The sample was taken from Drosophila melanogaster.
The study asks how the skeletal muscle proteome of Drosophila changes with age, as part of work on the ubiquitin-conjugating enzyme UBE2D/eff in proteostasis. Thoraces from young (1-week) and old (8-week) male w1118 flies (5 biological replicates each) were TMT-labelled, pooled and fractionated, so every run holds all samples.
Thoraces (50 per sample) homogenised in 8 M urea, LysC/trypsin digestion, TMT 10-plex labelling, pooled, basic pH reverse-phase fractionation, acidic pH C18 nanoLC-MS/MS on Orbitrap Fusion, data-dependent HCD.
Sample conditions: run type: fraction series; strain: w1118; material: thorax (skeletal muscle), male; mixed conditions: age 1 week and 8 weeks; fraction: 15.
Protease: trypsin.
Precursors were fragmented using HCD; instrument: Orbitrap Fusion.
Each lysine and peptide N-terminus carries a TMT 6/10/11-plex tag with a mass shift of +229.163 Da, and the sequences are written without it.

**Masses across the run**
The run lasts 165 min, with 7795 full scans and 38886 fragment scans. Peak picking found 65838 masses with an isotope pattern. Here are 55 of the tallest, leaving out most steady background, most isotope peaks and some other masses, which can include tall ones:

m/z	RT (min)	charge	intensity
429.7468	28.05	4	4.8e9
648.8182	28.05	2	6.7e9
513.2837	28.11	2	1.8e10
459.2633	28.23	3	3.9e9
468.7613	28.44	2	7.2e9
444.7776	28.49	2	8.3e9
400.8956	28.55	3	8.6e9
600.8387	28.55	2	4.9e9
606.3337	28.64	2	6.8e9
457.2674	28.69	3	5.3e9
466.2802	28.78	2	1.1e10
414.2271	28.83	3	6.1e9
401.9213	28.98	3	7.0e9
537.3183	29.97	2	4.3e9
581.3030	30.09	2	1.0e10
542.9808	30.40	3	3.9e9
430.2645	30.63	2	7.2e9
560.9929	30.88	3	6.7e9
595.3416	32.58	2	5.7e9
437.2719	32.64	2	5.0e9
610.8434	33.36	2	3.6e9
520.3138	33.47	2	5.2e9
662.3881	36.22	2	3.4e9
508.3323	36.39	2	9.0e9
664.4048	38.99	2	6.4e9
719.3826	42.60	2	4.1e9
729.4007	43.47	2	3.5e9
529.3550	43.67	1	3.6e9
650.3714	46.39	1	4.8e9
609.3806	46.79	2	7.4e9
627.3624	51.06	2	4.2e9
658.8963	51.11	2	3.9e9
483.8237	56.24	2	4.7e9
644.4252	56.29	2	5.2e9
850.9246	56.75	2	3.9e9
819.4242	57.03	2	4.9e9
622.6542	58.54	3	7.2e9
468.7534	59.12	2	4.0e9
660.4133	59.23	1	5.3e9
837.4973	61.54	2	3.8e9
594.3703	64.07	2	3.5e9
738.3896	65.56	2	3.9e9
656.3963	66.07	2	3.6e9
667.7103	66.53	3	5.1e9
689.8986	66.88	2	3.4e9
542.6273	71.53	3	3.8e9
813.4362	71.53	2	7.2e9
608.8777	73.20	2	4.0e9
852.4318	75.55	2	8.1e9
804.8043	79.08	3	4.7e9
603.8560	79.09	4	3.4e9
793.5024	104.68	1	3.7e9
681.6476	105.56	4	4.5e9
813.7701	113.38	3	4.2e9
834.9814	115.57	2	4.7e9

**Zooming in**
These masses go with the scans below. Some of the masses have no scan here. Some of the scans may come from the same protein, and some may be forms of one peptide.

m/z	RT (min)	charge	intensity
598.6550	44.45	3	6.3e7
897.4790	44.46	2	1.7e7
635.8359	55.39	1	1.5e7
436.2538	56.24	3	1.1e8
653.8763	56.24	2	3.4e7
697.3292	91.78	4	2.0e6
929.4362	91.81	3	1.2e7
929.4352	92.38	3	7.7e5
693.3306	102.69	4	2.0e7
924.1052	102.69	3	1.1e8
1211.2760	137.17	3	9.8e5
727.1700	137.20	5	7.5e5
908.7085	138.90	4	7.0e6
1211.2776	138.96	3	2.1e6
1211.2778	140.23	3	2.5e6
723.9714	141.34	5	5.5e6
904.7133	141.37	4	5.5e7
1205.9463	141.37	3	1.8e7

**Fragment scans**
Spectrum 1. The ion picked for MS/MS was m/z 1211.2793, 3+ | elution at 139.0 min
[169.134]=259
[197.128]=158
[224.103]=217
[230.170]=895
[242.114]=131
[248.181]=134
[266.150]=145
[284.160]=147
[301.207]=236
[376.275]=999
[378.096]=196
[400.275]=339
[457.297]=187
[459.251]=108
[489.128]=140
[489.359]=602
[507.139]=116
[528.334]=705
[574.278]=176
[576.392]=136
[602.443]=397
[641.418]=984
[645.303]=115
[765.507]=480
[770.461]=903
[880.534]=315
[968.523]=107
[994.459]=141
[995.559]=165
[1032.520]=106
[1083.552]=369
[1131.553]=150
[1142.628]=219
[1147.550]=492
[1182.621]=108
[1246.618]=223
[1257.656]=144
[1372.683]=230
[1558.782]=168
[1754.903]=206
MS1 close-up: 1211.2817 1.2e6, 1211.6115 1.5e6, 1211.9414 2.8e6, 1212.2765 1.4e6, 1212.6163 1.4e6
Marked peaks: 376.28 = y1+ | 489.36 = y2+ | 602.44 = y3+ | 765.51 = y4+ | 880.53 = y5+ | 995.56 = y6+ | 1142.63 = y7+ | 1257.66 = y8+ | 1372.68 = y9+ | 1558.78 = y11+ | 1754.90 = y13+ | 301.21 = b1+ | 400.28 = b2+ | 457.30 = b3+ | 528.33 = b4+ | 641.42 = b5+ | 770.46 = b6+ | 1032.52 = b8+ | 1147.55 = b9+ | 1246.62 = b10+ | 968.52 = b8-CH4SO+ | 1083.55 = b9-CH4SO+ | 1182.62 = b10-CH4SO+ | 169.13 = internal PV-CO | 197.13 = internal PV | 266.15 = internal PVS-H2O | 284.16 = internal PVS | 378.10 = internal M[Oxidation]DD | 507.14 = internal EM[Oxidation]DD | 230.17 = whole tag
Candidate sequences: {"AVGALEM[Oxidation]DDVGTTIMQPVSVDDFDDYLLK": "99%"}

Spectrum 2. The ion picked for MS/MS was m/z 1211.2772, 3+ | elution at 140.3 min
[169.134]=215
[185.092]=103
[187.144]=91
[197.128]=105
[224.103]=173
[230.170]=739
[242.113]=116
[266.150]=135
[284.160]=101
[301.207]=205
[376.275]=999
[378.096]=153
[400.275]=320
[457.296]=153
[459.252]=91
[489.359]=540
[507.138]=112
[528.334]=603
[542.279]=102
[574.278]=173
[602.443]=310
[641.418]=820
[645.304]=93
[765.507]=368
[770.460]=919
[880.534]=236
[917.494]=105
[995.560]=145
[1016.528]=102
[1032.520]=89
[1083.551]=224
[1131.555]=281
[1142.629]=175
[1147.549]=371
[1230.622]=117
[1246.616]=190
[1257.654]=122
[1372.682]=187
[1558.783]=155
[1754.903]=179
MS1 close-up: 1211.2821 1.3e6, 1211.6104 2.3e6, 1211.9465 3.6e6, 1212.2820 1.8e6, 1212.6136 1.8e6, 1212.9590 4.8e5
The same precursor as scan 1. Shared peaks include scan 1's y4+, y5+, y6+, y7+, y8+, y9+, y11+ and y13+.
Marked peaks: 376.28 = y1+ | 489.36 = y2+ | 602.44 = y3+ | 765.51 = y4+ | 880.53 = y5+ | 995.56 = y6+ | 1142.63 = y7+ | 1257.65 = y8+ | 1372.68 = y9+ | 1558.78 = y11+ | 1754.90 = y13+ | 301.21 = b1+ | 400.28 = b2+ | 457.30 = b3+ | 528.33 = b4+ | 641.42 = b5+ | 770.46 = b6+ | 917.49 = b7+ | 1032.52 = b8+ | 1147.55 = b9+ | 1246.62 = b10+ | 1083.55 = b9-CH4SO+ | 169.13 = internal PV-CO | 197.13 = internal PV | 266.15 = internal PVS-H2O | 284.16 = internal PVS | 378.10 = internal M[Oxidation]DD | 507.14 = internal EM[Oxidation]DD | 230.17 = whole tag
Candidate sequences: {"AVGALEM[Oxidation]DDVGTTIMQPVSVDDFDDYLLK": "99%"}

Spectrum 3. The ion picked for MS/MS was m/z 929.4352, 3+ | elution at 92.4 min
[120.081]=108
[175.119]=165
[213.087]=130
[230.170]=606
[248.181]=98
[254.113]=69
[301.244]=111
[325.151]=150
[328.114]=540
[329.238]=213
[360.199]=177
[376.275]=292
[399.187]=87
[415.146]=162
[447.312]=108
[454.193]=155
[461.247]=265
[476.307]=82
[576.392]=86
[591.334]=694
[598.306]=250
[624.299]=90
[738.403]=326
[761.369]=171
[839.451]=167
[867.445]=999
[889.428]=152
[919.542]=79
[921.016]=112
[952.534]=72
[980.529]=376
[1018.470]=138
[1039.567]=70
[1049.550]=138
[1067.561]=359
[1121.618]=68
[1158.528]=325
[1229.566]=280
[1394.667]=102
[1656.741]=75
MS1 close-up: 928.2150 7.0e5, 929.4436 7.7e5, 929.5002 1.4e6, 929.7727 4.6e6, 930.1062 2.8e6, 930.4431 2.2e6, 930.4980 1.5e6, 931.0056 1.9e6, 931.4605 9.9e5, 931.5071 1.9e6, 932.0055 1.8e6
Marked peaks: 175.12 = y1+ | 360.20 = y3+ | 461.25 = y4+ | 598.31 = y5+ | 761.37 = y6+ | 889.43 = y7+ | 1018.47 = y8+ | 329.24 = b1+ | 476.31 = b2+ | 591.33 = b3+ | 738.40 = b4+ | 867.45 = b5+ | 980.53 = b6+ | 1067.56 = b7+ | 1394.67 = b10+ | 1158.53 = y10-CH4SO+ | 1229.57 = y11-CH4SO+ | 1049.55 = b7-H2O+ | 301.24 = a1+ | 839.45 = a5+ | 952.53 = a6+ | 1039.57 = a7+ | 213.09 = internal PD | 328.11 = internal PDD | 415.15 = internal SPDD | 120.08 = imm(F) | 230.17 = whole tag
Candidate sequences: {"VFDFELSPDDVAGM[Oxidation]EQYHTGQR": "99%"}

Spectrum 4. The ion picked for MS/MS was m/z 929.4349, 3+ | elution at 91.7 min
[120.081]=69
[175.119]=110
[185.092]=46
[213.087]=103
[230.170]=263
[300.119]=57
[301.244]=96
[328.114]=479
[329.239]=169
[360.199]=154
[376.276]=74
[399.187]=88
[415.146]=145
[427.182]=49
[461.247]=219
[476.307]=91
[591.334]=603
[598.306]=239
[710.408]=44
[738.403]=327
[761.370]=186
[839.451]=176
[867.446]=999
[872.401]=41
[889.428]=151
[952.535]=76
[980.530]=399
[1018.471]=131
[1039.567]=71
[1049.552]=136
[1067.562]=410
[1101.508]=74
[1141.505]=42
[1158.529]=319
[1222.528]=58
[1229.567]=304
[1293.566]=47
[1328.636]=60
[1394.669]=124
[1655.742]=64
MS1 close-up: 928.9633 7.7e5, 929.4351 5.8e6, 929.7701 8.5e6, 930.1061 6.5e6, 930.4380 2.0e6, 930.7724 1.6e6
The same precursor as scan 3. Recurring here: that scan's b10+, y1+, y3+, y4+, y5+, y6+, y7+ and y8+.
Marked peaks: 175.12 = y1+ | 360.20 = y3+ | 461.25 = y4+ | 598.31 = y5+ | 761.37 = y6+ | 889.43 = y7+ | 1018.47 = y8+ | 1222.53 = y10+ | 1293.57 = y11+ | 329.24 = b1+ | 476.31 = b2+ | 591.33 = b3+ | 738.40 = b4+ | 867.45 = b5+ | 980.53 = b6+ | 1067.56 = b7+ | 1394.67 = b10+ | 872.40 = y7-NH3+ | 1101.51 = y9-CH4SO+ | 1158.53 = y10-CH4SO+ | 1229.57 = y11-CH4SO+ | 1328.64 = y12-CH4SO+ | 1655.74 = y15-CH4SO+ | 1049.55 = b7-H2O+ | 301.24 = a1+ | 710.41 = a4+ | 839.45 = a5+ | 952.54 = a6+ | 1039.57 = a7+ | 185.09 = internal SP | 213.09 = internal PD | 300.12 = internal SPD | 328.11 = internal PDD | 415.15 = internal SPDD | 427.18 = internal PDDV | 120.08 = imm(F) | 230.17 = whole tag
Candidate sequences: {"VFDFELSPDDVAGM[Oxidation]EQYHTGQR": "99%"}

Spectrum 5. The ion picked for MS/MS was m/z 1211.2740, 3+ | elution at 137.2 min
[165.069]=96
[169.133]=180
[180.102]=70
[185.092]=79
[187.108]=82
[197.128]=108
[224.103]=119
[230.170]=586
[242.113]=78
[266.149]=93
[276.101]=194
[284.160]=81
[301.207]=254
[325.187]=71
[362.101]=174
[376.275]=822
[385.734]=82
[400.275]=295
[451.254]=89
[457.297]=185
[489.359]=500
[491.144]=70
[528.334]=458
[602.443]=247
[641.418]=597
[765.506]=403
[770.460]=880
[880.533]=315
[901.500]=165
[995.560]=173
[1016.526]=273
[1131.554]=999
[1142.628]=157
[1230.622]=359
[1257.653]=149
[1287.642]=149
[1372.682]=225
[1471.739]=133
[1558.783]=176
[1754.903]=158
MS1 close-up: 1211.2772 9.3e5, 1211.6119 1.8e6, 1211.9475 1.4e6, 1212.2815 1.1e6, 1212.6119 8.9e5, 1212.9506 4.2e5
Same precursor as scan 2, but 3 min earlier. A modification may sit on another residue here, which would move the fragments between the two sites. The peaks in common include that scan's y4+, y5+, y6+, y7+, y8+, y9+, y11+ and y13+.
Marked peaks: 376.28 = y1+ | 489.36 = y2+ | 602.44 = y3+ | 765.51 = y4+ | 880.53 = y5+ | 995.56 = y6+ | 1142.63 = y7+ | 1257.65 = y8+ | 1372.68 = y9+ | 1471.74 = y10+ | 1558.78 = y11+ | 1754.90 = y13+ | 301.21 = b1+ | 400.28 = b2+ | 457.30 = b3+ | 528.33 = b4+ | 641.42 = b5+ | 770.46 = b6+ | 901.50 = b7+ | 1016.53 = b8+ | 1131.55 = b9+ | 1230.62 = b10+ | 1287.64 = b11+ | 169.13 = internal PV-CO | 187.11 = internal VS | 197.13 = internal PV | 266.15 = internal PVS-H2O | 276.10 = internal M[Oxidation]Q | 284.16 = internal PVS | 325.19 = internal QPV | 362.10 = internal MDD | 491.14 = internal EMDD | 230.17 = whole tag
Candidate sequences: {"AVGALEMDDVGTTIM[Oxidation]QPVSVDDFDDYLLK": "99%"}

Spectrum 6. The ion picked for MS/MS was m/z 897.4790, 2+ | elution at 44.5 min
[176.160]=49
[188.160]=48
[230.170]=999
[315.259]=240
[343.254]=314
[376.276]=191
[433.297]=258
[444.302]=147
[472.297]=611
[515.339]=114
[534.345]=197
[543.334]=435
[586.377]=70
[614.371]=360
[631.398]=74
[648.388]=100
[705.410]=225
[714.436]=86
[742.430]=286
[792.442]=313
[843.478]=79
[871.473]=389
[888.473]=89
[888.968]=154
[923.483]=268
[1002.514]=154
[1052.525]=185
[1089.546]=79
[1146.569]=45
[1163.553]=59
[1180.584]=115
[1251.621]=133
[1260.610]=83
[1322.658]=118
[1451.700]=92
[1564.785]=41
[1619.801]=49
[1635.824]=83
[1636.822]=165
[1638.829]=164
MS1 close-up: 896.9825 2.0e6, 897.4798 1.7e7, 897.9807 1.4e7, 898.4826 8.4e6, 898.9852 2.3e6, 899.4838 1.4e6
Marked peaks: 376.28 = y1+ | 433.30 = y2+ | 534.35 = y3+ | 648.39 = y4+ | 705.41 = y5+ | 792.44 = y6+ | 923.48 = y7+ | 1052.53 = y8+ | 1180.58 = y9+ | 1251.62 = y10+ | 1322.66 = y11+ | 1451.70 = y12+ | 343.25 = b1+ | 472.30 = b2+ | 543.33 = b3+ | 614.37 = b4+ | 742.43 = b5+ | 871.47 = b6+ | 1002.51 = b7+ | 1089.55 = b8+ | 1146.57 = b9+ | 1260.61 = b10+ | 1163.55 = y9-NH3+ | 315.26 = a1+ | 444.30 = a2+ | 515.34 = a3+ | 586.38 = a4+ | 714.44 = a5+ | 843.48 = a6+ | 888.47 = p-H2O++ | 888.97 = p-NH3++ | 230.17 = whole tag
Candidate sequences: {"LEAAQEMSGNTGK": "99%"}

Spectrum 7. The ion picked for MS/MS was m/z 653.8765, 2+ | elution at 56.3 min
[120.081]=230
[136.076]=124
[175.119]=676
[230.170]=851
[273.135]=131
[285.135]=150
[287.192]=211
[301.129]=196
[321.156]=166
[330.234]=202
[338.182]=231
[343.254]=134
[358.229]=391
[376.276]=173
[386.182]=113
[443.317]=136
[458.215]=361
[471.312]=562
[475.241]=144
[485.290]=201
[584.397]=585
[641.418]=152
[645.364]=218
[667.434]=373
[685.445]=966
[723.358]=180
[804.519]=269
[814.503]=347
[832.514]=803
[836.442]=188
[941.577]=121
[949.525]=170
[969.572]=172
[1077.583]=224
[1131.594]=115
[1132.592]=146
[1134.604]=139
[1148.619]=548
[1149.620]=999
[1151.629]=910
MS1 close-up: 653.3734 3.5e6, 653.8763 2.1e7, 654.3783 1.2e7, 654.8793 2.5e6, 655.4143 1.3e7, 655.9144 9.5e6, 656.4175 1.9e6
Marked peaks: 175.12 = y1+ | 338.18 = y2+ | 475.24 = y3+ | 723.36 = y5+ | 836.44 = y6+ | 949.53 = y7+ | 287.19 = b1+ | 358.23 = b2+ | 471.31 = b3+ | 584.40 = b4+ | 685.45 = b5+ | 832.51 = b6+ | 969.57 = b7+ | 485.29 = b7++ | 321.16 = y2-NH3+ | 458.22 = y3-NH3+ | 667.43 = b5-H2O+ | 814.50 = b6-H2O+ | 330.23 = a2+ | 443.32 = a3+ | 804.52 = a6+ | 941.58 = a7+ | 645.36 = p-NH3++ | 273.14 = internal HY-CO | 285.14 = internal FH | 301.13 = internal HY | 386.18 = internal TFH | 120.08 = imm(F) | 136.08 = imm(Y) | 230.17 = whole tag
Candidate sequences: {"GALLTFHYR": "99%"}

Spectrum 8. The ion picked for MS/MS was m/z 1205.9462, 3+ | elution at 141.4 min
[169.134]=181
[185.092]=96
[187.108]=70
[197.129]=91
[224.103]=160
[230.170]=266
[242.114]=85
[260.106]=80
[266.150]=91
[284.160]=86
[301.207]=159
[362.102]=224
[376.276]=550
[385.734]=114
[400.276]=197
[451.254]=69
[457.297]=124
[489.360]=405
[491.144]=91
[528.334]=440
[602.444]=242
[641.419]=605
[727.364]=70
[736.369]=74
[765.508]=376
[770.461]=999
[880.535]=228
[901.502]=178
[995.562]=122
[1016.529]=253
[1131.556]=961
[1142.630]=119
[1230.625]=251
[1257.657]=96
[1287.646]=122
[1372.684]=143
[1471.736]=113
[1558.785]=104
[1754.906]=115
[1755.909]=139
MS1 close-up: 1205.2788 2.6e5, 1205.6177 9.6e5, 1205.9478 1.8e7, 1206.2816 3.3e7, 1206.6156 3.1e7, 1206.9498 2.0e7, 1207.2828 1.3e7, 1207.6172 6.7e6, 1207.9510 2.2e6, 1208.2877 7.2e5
Against scan 5, the neutral mass is about 15.98 Da lighter. Recurring here: scan 5's y4+, y5+, y6+, y7+, y8+, y9+, y11+ and y13+.
Marked peaks: 376.28 = y1+ | 489.36 = y2+ | 602.44 = y3+ | 765.51 = y4+ | 880.54 = y5+ | 995.56 = y6+ | 1142.63 = y7+ | 1257.66 = y8+ | 1372.68 = y9+ | 1558.79 = y11+ | 1754.91 = y13+ | 301.21 = b1+ | 400.28 = b2+ | 457.30 = b3+ | 528.33 = b4+ | 641.42 = b5+ | 770.46 = b6+ | 901.50 = b7+ | 1016.53 = b8+ | 1131.56 = b9+ | 1230.63 = b10+ | 1287.65 = b11+ | 169.13 = internal PV-CO | 187.11 = internal VS | 197.13 = internal PV | 260.11 = internal MQ | 266.15 = internal PVS-H2O | 284.16 = internal PVS | 362.10 = internal MDD | 491.14 = internal EMDD | 230.17 = whole tag | 1755.91 = y13+ isotope
Candidate sequences: {"AVGALEMDDVGTTIMQPVSVDDFDDYLLK": "99%"}

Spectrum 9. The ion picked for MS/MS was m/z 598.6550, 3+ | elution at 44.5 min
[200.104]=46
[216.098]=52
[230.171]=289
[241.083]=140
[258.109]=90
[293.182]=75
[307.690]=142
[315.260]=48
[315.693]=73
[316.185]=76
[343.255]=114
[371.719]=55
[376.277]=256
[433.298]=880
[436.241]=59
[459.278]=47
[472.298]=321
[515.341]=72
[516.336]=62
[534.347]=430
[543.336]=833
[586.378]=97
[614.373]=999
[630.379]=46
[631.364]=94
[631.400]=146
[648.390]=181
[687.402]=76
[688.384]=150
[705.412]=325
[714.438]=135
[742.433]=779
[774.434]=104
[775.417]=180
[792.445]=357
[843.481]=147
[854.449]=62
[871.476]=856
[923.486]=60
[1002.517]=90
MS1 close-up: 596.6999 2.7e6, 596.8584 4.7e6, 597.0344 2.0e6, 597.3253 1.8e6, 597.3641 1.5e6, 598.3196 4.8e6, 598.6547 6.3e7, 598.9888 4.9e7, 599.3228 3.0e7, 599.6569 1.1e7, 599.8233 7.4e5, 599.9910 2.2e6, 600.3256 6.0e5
The same neutral mass as scan 6, in a different charge state and at about the same time. The peaks in common include that scan's b7+, y1+, y2+, y3+, y4+, y5+, y6+ and y7+.
Marked peaks: 376.28 = y1+ | 433.30 = y2+ | 534.35 = y3+ | 648.39 = y4+ | 705.41 = y5+ | 792.45 = y6+ | 923.49 = y7+ | 343.26 = b1+ | 472.30 = b2+ | 543.34 = b3+ | 614.37 = b4+ | 742.43 = b5+ | 871.48 = b6+ | 1002.52 = b7+ | 516.34 = y3-H2O+ | 630.38 = y4-H2O+ | 631.36 = y4-NH3+ | 315.69 = y4-H2O++ | 316.19 = y4-NH3++ | 687.40 = y5-H2O+ | 688.38 = y5-NH3+ | 774.43 = y6-H2O+ | 775.42 = y6-NH3+ | 854.45 = b6-NH3+ | 315.26 = a1+ | 515.34 = a3+ | 586.38 = a4+ | 714.44 = a5+ | 843.48 = a6+ | 200.10 = internal AQ | 216.10 = internal NT | 258.11 = internal QE | 230.17 = whole tag
Candidate sequences: {"LEAAQEMSGNTGK": "99%"}

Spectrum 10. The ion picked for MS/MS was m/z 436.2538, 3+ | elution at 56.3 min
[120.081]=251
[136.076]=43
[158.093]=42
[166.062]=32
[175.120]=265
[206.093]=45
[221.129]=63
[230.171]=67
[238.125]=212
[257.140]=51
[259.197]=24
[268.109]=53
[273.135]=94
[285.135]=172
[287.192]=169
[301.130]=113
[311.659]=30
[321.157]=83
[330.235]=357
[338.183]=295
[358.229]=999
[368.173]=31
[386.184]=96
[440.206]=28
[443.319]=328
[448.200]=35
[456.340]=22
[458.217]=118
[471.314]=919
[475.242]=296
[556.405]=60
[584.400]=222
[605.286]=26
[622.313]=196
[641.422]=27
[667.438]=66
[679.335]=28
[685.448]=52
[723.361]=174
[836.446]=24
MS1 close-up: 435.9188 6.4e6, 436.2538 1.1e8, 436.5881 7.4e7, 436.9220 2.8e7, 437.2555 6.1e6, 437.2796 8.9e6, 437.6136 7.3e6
Same neutral mass as scan 7, in a different charge state and at about the same time. The peaks in common include that scan's b3+, b4+, b5+, y1+, y2+, y3+, y5+ and y6+.
Marked peaks: 175.12 = y1+ | 338.18 = y2+ | 475.24 = y3+ | 238.13 = y3++ | 622.31 = y4+ | 311.66 = y4++ | 723.36 = y5+ | 836.45 = y6+ | 287.19 = b1+ | 358.23 = b2+ | 471.31 = b3+ | 584.40 = b4+ | 685.45 = b5+ | 158.09 = y1-NH3+ | 321.16 = y2-NH3+ | 458.22 = y3-NH3+ | 605.29 = y4-NH3+ | 667.44 = b5-H2O+ | 259.20 = a1+ | 330.24 = a2+ | 443.32 = a3+ | 556.41 = a4+ | 257.14 = internal FH-CO | 273.14 = internal HY-CO | 285.14 = internal FH | 301.13 = internal HY | 368.17 = internal TFH-H2O | 386.18 = internal TFH | 448.20 = internal FHY | 120.08 = imm(F) | 136.08 = imm(Y) | 230.17 = whole tag
Candidate sequences: {"GALLTFHYR": "99%"}

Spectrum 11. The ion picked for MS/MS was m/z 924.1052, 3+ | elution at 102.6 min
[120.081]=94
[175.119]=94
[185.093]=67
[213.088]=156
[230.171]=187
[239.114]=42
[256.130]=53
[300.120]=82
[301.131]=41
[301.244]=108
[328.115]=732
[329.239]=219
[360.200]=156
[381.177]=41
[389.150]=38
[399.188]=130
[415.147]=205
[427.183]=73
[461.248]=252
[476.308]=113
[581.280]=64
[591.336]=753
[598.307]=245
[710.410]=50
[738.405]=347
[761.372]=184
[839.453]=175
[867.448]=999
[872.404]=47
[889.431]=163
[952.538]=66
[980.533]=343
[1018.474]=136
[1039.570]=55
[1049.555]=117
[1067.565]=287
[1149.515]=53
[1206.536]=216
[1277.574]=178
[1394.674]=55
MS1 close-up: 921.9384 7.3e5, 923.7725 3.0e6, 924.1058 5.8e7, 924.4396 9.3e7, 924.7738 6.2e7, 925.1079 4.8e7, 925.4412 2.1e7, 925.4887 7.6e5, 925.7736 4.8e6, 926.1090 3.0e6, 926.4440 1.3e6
Against scan 4, the neutral mass is about 15.99 Da lighter. Recurring here: scan 4's b10+, y1+, y3+, y4+, y5+, y6+, y7+ and y8+. Moved by the same mass: scan 4's y10+ to 1206.54, y11+ to 1277.57.
Marked peaks: 175.12 = y1+ | 360.20 = y3+ | 461.25 = y4+ | 598.31 = y5+ | 761.37 = y6+ | 889.43 = y7+ | 1018.47 = y8+ | 1149.52 = y9+ | 1206.54 = y10+ | 1277.57 = y11+ | 329.24 = b1+ | 476.31 = b2+ | 591.34 = b3+ | 738.41 = b4+ | 867.45 = b5+ | 980.53 = b6+ | 1067.57 = b7+ | 1394.67 = b10+ | 581.28 = y5-NH3+ | 872.40 = y7-NH3+ | 1049.56 = b7-H2O+ | 301.24 = a1+ | 710.41 = a4+ | 839.45 = a5+ | 952.54 = a6+ | 1039.57 = a7+ | 185.09 = internal SP | 213.09 = internal PD | 239.11 = internal HT | 300.12 = internal SPD | 301.13 = internal YH | 328.12 = internal PDD | 389.15 = internal MEQ | 415.15 = internal SPDD | 427.18 = internal PDDV | 120.08 = imm(F) | 230.17 = whole tag
Candidate sequences: {"VFDFELSPDDVAGMEQYHTGQR": "99%"}

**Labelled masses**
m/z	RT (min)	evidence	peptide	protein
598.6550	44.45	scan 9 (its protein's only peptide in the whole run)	LEAAQEMSGNTGK	Cka (rests on one peptide)
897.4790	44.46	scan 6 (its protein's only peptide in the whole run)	LEAAQEMSGNTGK	Cka (rests on one peptide)
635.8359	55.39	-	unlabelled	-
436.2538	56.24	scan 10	GALLTFHYR	Tps1
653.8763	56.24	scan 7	GALLTFHYR	Tps1
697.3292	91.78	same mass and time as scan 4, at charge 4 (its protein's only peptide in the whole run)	VFDFELSPDDVAGM[Oxidation]EQYHTGQR	Ar4 (rests on one peptide)
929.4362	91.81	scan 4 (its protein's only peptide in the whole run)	VFDFELSPDDVAGM[Oxidation]EQYHTGQR	Ar4 (rests on one peptide)
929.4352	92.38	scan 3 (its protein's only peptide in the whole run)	VFDFELSPDDVAGM[Oxidation]EQYHTGQR	Ar4 (rests on one peptide)
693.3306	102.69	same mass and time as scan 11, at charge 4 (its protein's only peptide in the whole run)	VFDFELSPDDVAGMEQYHTGQR	Ar4 (rests on one peptide)
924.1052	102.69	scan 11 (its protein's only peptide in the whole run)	VFDFELSPDDVAGMEQYHTGQR	Ar4 (rests on one peptide)
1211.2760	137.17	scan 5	AVGALEMDDVGTTIM[Oxidation]QPVSVDDFDDYLLK	Tps1
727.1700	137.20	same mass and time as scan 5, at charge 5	AVGALEMDDVGTTIM[Oxidation]QPVSVDDFDDYLLK	Tps1
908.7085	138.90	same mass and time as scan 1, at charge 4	AVGALEM[Oxidation]DDVGTTIMQPVSVDDFDDYLLK	Tps1
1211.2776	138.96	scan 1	AVGALEM[Oxidation]DDVGTTIMQPVSVDDFDDYLLK	Tps1
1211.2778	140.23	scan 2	AVGALEM[Oxidation]DDVGTTIMQPVSVDDFDDYLLK	Tps1
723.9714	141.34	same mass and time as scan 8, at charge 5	AVGALEMDDVGTTIMQPVSVDDFDDYLLK	Tps1
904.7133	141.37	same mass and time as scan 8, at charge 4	AVGALEMDDVGTTIMQPVSVDDFDDYLLK	Tps1
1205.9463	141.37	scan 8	AVGALEMDDVGTTIMQPVSVDDFDDYLLK	Tps1

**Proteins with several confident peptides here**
- Scans 1, 2, 5, 7, 8 and 10: 2 peptides of BcDNA.GH08860 (Tps1, Q9Y119). These scans cover residues 495-523 and 644-652 of its 809 residues.